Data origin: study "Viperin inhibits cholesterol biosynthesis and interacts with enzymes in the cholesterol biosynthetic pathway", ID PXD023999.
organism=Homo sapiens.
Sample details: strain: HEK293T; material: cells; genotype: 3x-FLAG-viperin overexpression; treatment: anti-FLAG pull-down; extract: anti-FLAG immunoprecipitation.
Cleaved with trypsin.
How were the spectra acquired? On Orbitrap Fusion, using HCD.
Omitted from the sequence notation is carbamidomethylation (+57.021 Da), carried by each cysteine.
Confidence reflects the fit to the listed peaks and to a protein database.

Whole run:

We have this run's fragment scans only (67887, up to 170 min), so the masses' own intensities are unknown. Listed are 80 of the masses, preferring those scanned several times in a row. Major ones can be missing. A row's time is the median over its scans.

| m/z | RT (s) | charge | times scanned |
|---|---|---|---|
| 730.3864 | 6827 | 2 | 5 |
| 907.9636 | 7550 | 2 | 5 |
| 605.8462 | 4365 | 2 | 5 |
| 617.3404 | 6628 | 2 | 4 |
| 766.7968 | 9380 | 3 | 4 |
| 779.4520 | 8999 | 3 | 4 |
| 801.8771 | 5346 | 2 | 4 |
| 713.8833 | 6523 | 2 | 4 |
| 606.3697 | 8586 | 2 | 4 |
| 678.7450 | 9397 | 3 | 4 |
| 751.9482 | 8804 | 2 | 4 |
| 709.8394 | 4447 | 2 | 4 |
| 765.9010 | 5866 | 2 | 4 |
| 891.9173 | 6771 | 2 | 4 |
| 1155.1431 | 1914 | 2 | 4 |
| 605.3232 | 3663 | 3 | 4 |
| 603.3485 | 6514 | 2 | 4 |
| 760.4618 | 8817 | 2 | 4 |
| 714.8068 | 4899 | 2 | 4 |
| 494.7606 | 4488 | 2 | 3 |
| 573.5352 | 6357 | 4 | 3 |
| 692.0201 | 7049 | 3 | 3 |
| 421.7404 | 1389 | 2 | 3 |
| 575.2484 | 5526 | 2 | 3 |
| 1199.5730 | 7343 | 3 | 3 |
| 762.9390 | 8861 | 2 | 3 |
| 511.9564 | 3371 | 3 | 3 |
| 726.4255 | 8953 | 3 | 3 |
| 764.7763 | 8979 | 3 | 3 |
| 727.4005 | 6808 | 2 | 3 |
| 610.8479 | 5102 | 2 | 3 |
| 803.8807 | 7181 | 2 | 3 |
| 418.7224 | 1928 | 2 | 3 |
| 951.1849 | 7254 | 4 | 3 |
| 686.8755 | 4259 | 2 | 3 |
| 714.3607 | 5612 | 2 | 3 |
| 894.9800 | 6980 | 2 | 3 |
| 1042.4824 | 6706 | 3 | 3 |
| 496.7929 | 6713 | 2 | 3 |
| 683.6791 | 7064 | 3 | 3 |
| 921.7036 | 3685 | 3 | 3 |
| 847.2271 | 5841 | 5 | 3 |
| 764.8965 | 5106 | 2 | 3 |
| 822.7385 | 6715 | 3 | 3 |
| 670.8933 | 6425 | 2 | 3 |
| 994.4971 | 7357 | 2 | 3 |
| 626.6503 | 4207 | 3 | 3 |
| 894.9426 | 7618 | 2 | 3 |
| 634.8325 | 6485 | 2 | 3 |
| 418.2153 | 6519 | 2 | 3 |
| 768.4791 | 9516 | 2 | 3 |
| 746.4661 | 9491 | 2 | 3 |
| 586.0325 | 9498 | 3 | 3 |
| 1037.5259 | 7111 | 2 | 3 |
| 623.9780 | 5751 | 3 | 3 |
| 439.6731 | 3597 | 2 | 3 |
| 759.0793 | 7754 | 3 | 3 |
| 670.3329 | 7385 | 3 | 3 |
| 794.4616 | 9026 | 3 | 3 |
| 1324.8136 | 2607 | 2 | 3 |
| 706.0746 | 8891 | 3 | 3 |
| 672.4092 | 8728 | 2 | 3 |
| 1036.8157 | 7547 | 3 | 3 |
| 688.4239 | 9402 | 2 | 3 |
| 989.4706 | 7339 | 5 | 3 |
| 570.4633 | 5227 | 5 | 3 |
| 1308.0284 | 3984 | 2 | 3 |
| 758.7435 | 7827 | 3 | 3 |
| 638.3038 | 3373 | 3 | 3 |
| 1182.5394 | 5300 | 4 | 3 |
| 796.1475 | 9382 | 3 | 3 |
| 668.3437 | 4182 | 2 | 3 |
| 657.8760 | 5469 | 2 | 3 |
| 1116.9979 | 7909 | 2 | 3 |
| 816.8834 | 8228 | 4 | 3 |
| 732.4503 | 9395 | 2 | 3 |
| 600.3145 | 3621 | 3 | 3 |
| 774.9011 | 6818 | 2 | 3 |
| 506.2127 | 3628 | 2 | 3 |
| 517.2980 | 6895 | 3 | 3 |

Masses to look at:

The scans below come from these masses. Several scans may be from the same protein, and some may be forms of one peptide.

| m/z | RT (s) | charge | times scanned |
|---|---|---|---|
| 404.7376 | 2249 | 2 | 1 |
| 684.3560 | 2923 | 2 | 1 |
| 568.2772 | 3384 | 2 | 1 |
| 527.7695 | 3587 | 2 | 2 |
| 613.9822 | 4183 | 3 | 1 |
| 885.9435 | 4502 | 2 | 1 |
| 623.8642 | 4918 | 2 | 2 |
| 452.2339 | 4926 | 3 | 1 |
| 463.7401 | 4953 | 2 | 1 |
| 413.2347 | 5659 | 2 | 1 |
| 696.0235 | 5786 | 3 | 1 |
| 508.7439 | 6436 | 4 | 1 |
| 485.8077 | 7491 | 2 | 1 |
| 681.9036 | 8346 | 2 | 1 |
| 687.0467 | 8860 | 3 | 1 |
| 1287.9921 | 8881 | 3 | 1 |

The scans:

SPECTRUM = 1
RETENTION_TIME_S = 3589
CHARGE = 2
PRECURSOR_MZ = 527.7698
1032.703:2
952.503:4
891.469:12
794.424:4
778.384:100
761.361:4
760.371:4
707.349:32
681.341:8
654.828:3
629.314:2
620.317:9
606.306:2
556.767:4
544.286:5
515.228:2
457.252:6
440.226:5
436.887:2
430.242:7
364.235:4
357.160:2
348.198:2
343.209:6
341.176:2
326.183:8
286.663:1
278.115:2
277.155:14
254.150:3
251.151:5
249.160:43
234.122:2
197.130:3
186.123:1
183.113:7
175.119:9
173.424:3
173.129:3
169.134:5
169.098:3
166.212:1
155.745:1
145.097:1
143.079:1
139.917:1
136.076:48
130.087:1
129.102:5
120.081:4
Ions assigned: Imm-Y = 136.076; int. PA = 169.098; y1 = 175.119; a2 = 249.160; b2 = 277.155; int. YN = 278.115; y3-NH3 = 326.183; y3 = 343.209; y4-NH3 = 440.226; y4 = 457.252; y5 = 620.317; y6 = 707.349; y7-H2O = 760.371; y7-NH3 = 761.361; y7 = 778.384; y8 = 891.469
Possible peptides:
* YLASYNPAR (99%)
From: Origin recognition complex subunit 5 (ORC5, O43913)

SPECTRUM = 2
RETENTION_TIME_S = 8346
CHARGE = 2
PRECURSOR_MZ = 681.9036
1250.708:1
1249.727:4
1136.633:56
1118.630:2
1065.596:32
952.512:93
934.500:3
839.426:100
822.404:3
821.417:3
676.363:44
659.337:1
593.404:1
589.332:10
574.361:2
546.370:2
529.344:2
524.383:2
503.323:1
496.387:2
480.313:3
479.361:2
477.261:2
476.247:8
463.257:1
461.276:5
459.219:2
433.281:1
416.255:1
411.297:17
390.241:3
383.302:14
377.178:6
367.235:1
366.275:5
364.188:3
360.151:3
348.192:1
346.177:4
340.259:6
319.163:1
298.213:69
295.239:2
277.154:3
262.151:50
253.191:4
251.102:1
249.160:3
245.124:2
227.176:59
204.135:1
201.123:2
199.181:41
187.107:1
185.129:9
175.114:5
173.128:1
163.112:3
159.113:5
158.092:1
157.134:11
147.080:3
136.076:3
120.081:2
Ions assigned: Imm-Y = 136.076; int. LA-CO = 157.134; y1-NH3 = 158.092; int. SI-CO = 173.128; int. LA = 185.129; a2 = 199.181; int. SI = 201.123; b2 = 227.176; y2-NH3 = 245.124; int. LY-CO = 249.160; int. YS = 251.102; y2 = 262.151; int. LY = 277.154; b3 = 298.213; int. LYS-H2O = 346.177; y3-NH3 = 360.151; int. LYS = 364.188; y3 = 377.178; a4 = 383.302; int. ILY = 390.241; b4 = 411.297; y4-NH3 = 459.219; int. AILY = 461.276; int. YSIV = 463.257; y4 = 476.247; a5 = 496.387; b5 = 524.383; y5 = 589.332; y6-NH3 = 659.337; y6 = 676.363; y7-H2O = 821.417; y7-NH3 = 822.404; y7 = 839.426; y8-H2O = 934.500; y8 = 952.512; y9 = 1065.596; y10-H2O = 1118.630; y10 = 1136.633; y11 = 1249.727
Possible peptides:
* LLAILYSIVDSR (99%)
From: Origin recognition complex subunit 5 (ORC5, O43913)

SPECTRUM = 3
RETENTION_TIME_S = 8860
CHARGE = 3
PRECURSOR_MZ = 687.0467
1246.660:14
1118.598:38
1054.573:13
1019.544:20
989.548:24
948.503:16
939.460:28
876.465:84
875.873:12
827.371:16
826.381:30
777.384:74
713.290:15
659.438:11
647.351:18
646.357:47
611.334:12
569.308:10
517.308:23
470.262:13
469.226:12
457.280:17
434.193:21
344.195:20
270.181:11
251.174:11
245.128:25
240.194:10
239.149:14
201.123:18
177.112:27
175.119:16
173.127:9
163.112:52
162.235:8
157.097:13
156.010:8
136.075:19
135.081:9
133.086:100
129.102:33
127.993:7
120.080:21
Ions assigned: Imm-F = 120.080; a2 = 129.102; b2 = 157.097; y1 = 175.119; b3 = 270.181; int. PFV = 344.195; int. PFVL = 457.280; int. VLQE = 470.262; y4 = 517.308; y5 = 646.357; y6 = 777.384; y7 = 876.465; y8 = 989.548; y9 = 1118.598; y10 = 1246.660
Possible peptides:
* GVLSPFVLQEIVMETLQR (99%)
From: Zinc finger SWIM domain-containing protein 8 (ZSWIM8, A7E2V4)

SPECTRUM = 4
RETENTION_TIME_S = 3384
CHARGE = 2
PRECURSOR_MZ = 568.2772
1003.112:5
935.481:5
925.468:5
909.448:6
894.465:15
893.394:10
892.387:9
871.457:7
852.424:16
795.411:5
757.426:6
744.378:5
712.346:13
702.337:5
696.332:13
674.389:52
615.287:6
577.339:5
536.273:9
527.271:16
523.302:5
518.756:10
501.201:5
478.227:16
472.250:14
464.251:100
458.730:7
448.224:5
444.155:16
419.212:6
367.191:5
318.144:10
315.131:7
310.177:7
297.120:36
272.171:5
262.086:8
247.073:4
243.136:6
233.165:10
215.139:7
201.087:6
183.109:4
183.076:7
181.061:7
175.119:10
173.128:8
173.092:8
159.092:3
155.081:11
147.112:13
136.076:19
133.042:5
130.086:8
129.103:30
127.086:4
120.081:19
Ions assigned: int. PG-CO = 127.086; y1-H2O = 129.103; y1-NH3 = 130.086; Imm-Y = 136.076; y1 = 147.112; int. PG = 155.081; a2 = 173.092; b2-H2O = 183.076; b2 = 201.087; int. NM(ox) = 262.086; b3-H2O = 297.120; y2 = 310.177; b3 = 315.131; int. PGY = 318.144; y3 = 367.191; b4-H2O = 444.155; y4 = 464.251; y5 = 577.339; y6 = 674.389; y7-CH4SO = 757.426; y8 = 935.481
Possible peptides:
* EANM(ox)PLPGYK (99%)
From: Plastin-3 (PLS3, P13797)

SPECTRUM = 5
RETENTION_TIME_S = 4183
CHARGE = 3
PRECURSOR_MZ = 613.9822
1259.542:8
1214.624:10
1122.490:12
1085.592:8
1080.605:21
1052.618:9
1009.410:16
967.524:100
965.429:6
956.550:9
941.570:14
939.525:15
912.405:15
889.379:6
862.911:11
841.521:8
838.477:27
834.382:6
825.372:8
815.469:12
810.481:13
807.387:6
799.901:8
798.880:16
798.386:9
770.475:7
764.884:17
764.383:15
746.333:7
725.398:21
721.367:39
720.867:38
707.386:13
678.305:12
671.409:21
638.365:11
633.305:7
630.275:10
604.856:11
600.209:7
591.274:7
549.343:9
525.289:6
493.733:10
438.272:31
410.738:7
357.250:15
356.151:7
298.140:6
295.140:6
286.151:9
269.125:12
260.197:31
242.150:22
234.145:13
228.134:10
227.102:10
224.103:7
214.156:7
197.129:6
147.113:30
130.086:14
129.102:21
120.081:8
Ions assigned: y1-H2O = 129.102; y1-NH3 = 130.086; y1 = 147.113; a3 = 214.156; int. AVG = 228.134; b3 = 242.150; y2 = 260.197; y3 = 357.250; y6 = 671.409; y13++ = 720.867; y13++ M+1 = 721.367; y14++ = 764.383; y14++ M+1 = 764.884; y7 = 770.475; y15++ = 799.901; y8 = 841.521; y9-NH3 = 939.525; y9 = 956.550; y10 = 1085.592; y11 = 1214.624
Possible peptides:
* AGLASPEEEDAVGKEPLK (99%)
From: Protein timeless homolog (TIMELESS, Q9UNS1)
Further peaks fit a co-eluting peptide: ERPAAISIEIK (2+), giving b2 = 286.151; b6 = 638.365; b7 = 725.398; b8 = 838.477; y9 = 941.570; b9 = 967.524; b10 = 1080.605

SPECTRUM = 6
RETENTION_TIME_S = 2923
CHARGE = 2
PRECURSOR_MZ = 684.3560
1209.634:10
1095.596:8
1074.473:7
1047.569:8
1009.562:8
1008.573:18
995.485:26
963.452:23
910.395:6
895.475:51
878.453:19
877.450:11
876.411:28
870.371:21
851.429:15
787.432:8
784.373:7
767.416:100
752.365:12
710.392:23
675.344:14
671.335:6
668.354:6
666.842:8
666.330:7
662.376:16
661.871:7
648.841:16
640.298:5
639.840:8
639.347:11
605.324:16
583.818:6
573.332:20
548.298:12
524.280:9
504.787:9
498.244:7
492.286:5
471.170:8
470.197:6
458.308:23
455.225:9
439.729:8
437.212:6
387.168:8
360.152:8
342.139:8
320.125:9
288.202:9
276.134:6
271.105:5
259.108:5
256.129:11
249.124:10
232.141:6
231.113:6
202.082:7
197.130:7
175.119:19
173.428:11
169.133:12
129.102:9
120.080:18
Ions assigned: y1 = 175.119; int. SGG = 202.082; y2 = 288.202; b5-H2O = 342.139; b5 = 360.152; y8-NH3++ = 439.729; b6-H2O = 455.225; y4 = 458.308; y9++ = 504.787; y10++ = 548.298; y5 = 573.332; y12++ = 605.324; y13-H2O++ = 639.840; b8-H2O = 640.298; y13++ = 648.841; parent-H2O++ = 675.344; y6 = 710.392; y7 = 767.416; y8-H2O = 877.450; y8-NH3 = 878.453; y8 = 895.475; b10 = 910.395; y9 = 1008.573; y10 = 1095.596; y12 = 1209.634
Possible peptides:
* ASGGSLQGHDAVLR (99%)
From: Neuroguidin (NGDN, Q8NEJ9)

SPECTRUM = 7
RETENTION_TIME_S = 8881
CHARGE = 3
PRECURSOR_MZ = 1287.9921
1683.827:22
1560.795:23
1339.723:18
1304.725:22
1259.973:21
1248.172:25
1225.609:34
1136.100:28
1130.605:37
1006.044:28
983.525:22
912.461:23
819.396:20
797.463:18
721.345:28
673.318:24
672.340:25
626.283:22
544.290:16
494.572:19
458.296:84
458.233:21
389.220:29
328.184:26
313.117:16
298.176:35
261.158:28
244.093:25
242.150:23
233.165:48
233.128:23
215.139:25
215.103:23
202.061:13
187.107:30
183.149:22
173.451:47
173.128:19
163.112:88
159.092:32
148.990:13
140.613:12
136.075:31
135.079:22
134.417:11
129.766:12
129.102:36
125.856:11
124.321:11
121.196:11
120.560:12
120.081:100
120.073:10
Ions assigned: Imm-F = 120.081; y1-H2O = 129.102; Imm-Y = 136.075; a2 = 233.165; b2 = 261.158; b3 = 389.220; y4 = 458.296; b6-H2O = 672.340; b6-NH3 = 673.318; y7 = 797.463; b7 = 819.396; y8 = 912.461; y9 = 983.525; y11 = 1225.609
Possible peptides:
* FLQDSVEYCIIGVTILSQLTNEINQADTTHPLTK (60%)
From: Exportin-7 (XPO7, Q9UIA9), if the peptide is right

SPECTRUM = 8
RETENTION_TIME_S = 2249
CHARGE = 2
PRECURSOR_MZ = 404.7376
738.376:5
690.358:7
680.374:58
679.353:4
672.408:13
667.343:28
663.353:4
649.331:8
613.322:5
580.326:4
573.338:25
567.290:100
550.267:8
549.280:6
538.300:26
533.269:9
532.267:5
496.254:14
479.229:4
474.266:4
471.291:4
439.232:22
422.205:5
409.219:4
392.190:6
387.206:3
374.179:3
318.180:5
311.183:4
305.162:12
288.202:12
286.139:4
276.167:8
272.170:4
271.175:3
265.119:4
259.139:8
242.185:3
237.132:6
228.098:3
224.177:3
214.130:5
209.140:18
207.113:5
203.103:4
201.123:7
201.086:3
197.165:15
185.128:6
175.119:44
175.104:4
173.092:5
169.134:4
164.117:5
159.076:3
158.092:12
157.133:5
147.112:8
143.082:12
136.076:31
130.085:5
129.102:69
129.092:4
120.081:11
Ions assigned: Imm-F = 120.081; y1-NH3 = 158.092; y1 = 175.119; b2-H2O = 224.177; b2 = 242.185; y2-NH3 = 305.162; y3-NH3 = 392.190; y3 = 409.219; y4-NH3 = 479.229; y4 = 496.254; y5-H2O = 549.280; y5-NH3 = 550.267; y5 = 567.290; y6-NH3 = 663.353; y6 = 680.374
Possible peptides:
* KIASSFR (99%)
From: Exportin-7 (XPO7, Q9UIA9)

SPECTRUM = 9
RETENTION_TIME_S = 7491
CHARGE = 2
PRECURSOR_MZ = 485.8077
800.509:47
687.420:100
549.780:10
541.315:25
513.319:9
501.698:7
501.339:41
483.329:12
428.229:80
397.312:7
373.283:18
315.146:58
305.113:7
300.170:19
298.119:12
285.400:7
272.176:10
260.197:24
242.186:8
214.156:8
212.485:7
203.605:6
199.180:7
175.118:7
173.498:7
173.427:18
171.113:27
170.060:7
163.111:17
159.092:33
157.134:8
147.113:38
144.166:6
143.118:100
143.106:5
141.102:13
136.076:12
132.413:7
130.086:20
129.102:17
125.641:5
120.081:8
Ions assigned: y1-H2O = 129.102; y1-NH3 = 130.086; a2 = 143.118; y1 = 147.113; Imm-W = 159.092; b2 = 171.113; y2-H2O = 242.186; y2 = 260.197; int. LW-CO = 272.176; int. LW = 300.170; int. WQ = 315.146; y3 = 373.283; int. LWQ = 428.229; y4-H2O = 483.329; y4 = 501.339; int. LLWQ = 541.315; y5 = 687.420; y6 = 800.509
Possible peptides:
* GLLWQIIK (99%)
From: Plastin-3 (PLS3, P13797) (or a close relative)

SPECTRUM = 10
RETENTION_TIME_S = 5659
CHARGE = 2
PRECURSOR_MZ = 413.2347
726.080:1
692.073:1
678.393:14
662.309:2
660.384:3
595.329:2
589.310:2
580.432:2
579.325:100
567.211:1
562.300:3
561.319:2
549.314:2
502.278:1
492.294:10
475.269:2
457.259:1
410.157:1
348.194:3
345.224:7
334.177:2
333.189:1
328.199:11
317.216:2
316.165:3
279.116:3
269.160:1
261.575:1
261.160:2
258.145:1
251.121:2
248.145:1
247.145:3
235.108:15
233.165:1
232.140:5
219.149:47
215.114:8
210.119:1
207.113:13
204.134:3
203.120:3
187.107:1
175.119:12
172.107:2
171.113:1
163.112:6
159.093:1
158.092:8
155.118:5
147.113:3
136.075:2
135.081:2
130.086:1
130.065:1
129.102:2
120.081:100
Ions assigned: Imm-F = 120.081; y1-NH3 = 158.092; int. LG = 171.113; y1 = 175.119; int. VS = 187.107; int. SF-CO = 207.113; y2-NH3 = 215.114; a2 = 219.149; y2 = 232.140; int. FL-CO = 233.165; int. SF = 235.108; b2 = 247.145; int. FL = 261.160; b3-H2O = 316.165; y3-NH3 = 328.199; b3 = 334.177; y3 = 345.224; int. SFL = 348.194; y4-NH3 = 475.269; y4 = 492.294; y5-H2O = 561.319; y5-NH3 = 562.300; y5 = 579.325; y6-H2O = 660.384; y6 = 678.393
Possible peptides:
* FVSFLGR (99%)
From: Importin subunit alpha-1 (KPNA2, P52292)

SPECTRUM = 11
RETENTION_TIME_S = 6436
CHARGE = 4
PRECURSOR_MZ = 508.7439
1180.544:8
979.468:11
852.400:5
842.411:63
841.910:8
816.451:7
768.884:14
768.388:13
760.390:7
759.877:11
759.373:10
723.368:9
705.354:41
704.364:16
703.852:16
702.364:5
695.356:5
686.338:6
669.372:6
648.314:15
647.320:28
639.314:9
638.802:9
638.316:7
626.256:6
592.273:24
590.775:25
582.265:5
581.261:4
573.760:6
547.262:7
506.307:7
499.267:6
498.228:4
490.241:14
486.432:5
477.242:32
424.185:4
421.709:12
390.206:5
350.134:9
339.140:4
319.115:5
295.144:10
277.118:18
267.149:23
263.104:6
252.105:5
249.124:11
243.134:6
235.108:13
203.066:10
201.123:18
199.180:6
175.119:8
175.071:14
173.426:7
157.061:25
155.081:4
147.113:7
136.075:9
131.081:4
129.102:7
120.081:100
Ions assigned: Imm-F = 120.081; a2 = 175.071; y1 = 175.119; int. LS = 201.123; b2 = 203.066; int. DF-CO = 235.108; int. EL = 243.134; int. FE-CO = 249.124; int. DF = 263.104; int. FF-CO = 267.149; int. FE = 277.118; int. FF = 295.144; int. SNH = 339.140; b3 = 350.134; y3 = 390.206; y7++ = 421.709; int. FFE = 424.185; y4 = 477.242; y8++ = 490.241; y9++ = 547.262; y10-NH3++ = 582.265; y10++ = 590.775; y5 = 592.273; b5 = 626.256; y11-H2O++ = 638.316; y11-NH3++ = 638.802; y11++ = 647.320; y12-NH3++ = 695.356; y12++ = 703.852; y6 = 705.354; y13-H2O++ = 759.373; y13-NH3++ = 759.877; y13++ = 768.388; y13++ M+1 = 768.884; y14++ = 841.910; y7 = 842.411; b7 = 852.400; y8 = 979.468; y10 = 1180.544
Possible peptides:
* SDFFELLSNHHLDSQSR (99%)
From: Transcription elongation regulator 1 (TCERG1, O14776)

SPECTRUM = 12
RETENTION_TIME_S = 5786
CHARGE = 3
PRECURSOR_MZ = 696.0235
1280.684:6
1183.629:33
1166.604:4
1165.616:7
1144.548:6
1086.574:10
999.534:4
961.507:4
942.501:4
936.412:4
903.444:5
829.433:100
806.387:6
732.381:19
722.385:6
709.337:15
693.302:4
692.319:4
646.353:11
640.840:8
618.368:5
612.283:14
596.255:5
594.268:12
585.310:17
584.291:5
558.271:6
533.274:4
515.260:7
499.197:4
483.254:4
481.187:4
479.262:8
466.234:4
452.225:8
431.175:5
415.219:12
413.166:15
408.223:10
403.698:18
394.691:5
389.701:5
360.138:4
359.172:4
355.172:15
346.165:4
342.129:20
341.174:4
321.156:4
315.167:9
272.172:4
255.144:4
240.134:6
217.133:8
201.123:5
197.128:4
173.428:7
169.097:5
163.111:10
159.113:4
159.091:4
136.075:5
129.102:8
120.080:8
Ions assigned: Imm-F = 120.080; y2-NH3 = 255.144; y2 = 272.172; b6-H2O++ = 346.165; b6++ = 355.172; int. PFN = 359.172; b7-H2O++ = 394.691; b7++ = 403.698; y7++ = 415.219; b8++ = 452.225; b4-H2O = 481.187; b4 = 499.197; int. PPPPSG = 533.274; int. PFNAQ = 558.271; a5 = 584.291; y5 = 585.310; b5-H2O = 594.268; b5 = 612.283; y12++ = 640.840; b6 = 709.337; y6 = 732.381; b7 = 806.387; y7 = 829.433; b8 = 903.444; y9 = 999.534; y10 = 1086.574; b11 = 1144.548; y11-H2O = 1165.616; y11-NH3 = 1166.604; y11 = 1183.629; y12 = 1280.684
Possible peptides:
* MEHTLPPPPSGLPFNAQPR (99%)
From: U2 snRNP-associated SURP motif-containing protein (U2SURP, O15042)

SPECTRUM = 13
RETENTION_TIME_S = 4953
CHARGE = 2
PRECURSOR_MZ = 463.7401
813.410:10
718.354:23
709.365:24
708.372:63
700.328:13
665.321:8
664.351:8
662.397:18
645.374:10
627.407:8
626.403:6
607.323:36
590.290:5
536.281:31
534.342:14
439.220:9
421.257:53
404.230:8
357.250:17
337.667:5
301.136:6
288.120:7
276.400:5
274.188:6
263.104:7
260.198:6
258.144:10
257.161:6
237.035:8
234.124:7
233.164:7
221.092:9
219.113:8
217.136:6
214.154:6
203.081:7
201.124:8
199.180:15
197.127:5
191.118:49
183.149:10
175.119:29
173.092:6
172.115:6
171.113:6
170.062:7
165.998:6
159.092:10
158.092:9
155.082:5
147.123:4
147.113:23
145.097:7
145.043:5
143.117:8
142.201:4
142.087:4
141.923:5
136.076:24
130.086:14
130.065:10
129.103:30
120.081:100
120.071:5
Ions assigned: Imm-F = 120.081; int. TA-CO = 145.097; int. TA-H2O = 155.082; y1-NH3 = 158.092; int. TA = 173.092; y1 = 175.119; a2 = 191.118; b2 = 219.113; y2-NH3 = 257.161; int. DF = 263.104; y2 = 274.188; int. TAD = 288.120; y3-NH3 = 404.230; y3 = 421.257; y4 = 536.281; y5-NH3 = 590.290; y5 = 607.323; y6 = 708.372
Possible peptides:
* AFTADFVR (99%)
From: Serine/threonine-protein kinase SMG1 (SMG1, Q96Q15)

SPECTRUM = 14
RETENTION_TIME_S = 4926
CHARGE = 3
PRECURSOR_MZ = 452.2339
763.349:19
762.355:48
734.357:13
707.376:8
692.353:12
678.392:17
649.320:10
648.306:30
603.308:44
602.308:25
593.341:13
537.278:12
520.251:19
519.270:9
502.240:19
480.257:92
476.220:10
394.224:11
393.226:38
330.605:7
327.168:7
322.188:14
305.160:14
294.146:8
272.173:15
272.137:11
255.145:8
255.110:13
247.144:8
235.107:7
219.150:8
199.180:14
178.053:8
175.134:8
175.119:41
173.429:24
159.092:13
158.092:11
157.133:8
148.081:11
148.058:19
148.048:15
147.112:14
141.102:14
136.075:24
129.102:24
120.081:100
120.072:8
Ions assigned: Imm-F = 120.081; y1-NH3 = 158.092; y1 = 175.119; b2-NH3 = 255.110; b2 = 272.137; y2-NH3 = 305.160; y2 = 322.188; y3 = 393.226; y4 = 480.257; b4-H2O = 502.240; b4 = 520.251; y5 = 593.341; b5 = 648.306; a6 = 734.357; b6 = 762.355
Possible peptides:
* DRFTQNLSAFR (99%)
From: Exportin-7 (XPO7, Q9UIA9)

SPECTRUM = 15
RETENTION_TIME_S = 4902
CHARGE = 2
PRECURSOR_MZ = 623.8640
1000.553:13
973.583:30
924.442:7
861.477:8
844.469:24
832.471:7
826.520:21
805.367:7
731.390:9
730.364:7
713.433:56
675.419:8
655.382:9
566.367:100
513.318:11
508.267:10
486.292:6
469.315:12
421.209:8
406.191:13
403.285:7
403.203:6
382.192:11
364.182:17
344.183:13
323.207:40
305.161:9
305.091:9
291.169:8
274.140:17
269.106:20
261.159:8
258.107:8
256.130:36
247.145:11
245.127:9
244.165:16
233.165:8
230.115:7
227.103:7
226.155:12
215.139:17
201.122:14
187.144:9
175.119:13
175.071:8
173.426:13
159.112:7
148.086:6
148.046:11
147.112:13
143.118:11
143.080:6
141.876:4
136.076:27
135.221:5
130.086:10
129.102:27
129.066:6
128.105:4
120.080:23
Ions assigned: Imm-F = 120.080; y1-H2O = 129.102; y1-NH3 = 130.086; y1 = 147.112; b2 = 175.071; y2-H2O = 226.155; int. FI-CO = 233.165; y2 = 244.165; int. FP = 245.127; int. VF = 247.145; b3-H2O = 256.130; int. FI = 261.159; b3 = 274.140; int. PPK = 323.207; b4-H2O = 403.203; b4 = 421.209; y4 = 469.315; y5 = 566.367; y6 = 713.433; y7 = 826.520; y8 = 973.583
Possible peptides:
* SSVFIFPPKPK (99%)

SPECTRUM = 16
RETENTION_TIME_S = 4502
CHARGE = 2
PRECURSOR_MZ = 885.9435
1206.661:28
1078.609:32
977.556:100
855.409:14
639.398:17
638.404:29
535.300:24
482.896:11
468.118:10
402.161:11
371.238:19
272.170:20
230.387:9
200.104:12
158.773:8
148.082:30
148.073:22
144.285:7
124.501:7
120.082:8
Ions assigned: b2 = 200.104; y2 = 272.170; y3 = 371.238; b4 = 402.161; y6 = 638.404; y9 = 977.556; y10 = 1078.609; y11 = 1206.661
Possible peptides:
* AQDSYQTPQNPGIVPR (99%)
From: Serine/threonine-protein kinase SMG1 (SMG1, Q96Q15)

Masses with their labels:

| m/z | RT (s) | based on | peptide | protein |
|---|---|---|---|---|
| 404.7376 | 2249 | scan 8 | KIASSFR | XPO7 |
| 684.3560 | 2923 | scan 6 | ASGGSLQGHDAVLR | NGDN |
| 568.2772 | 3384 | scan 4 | EANM(ox)PLPGYK | PLS3 |
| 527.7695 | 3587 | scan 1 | YLASYNPAR | ORC5 |
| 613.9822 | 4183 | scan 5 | AGLASPEEEDAVGKEPLK | TIMELESS |
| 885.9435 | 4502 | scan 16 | AQDSYQTPQNPGIVPR | SMG1 |
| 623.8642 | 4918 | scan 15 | SSVFIFPPKPK | - |
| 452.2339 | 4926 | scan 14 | DRFTQNLSAFR | XPO7 |
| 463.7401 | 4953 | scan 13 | AFTADFVR | SMG1 |
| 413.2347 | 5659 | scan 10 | FVSFLGR | KPNA2 |
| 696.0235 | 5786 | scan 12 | MEHTLPPPPSGLPFNAQPR | U2SURP |
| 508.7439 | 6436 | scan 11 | SDFFELLSNHHLDSQSR | TCERG1 |
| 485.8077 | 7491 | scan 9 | GLLWQIIK | PLS3 (or a close relative) |
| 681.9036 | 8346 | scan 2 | LLAILYSIVDSR | ORC5 |
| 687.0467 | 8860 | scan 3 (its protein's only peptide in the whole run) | GVLSPFVLQEIVMETLQR | ZSWIM8 (rests on one peptide) |
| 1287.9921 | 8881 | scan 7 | FLQDSVEYCIIGVTILSQLTNEINQADTTHPLTK (uncertain) | XPO7, if the peptide is right |

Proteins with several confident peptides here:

- Scans 1 and 2: 2 peptides of Origin recognition complex subunit 5 (ORC5, O43913). These scans cover residues 314-322 and 362-373 of its 435 residues.
- Scans 4 and 9: 2 peptides of Plastin-3 (PLS3, P13797). These scans cover residues 43-52 and 229-236 of its 630 residues. 1 of the peptides could also come from a close relative.
- Scans 8 and 14: 2 peptides of Exportin-7 (XPO7, Q9UIA9). These scans cover residues 176-182 and 1056-1066 of its 1087 residues. Scan 7 may belong here too.
- Scans 13 and 16: 2 peptides of Serine/threonine-protein kinase SMG1 (SMG1, Q96Q15). These scans cover residues 2233-2248 and 3084-3091 of its 3661 residues.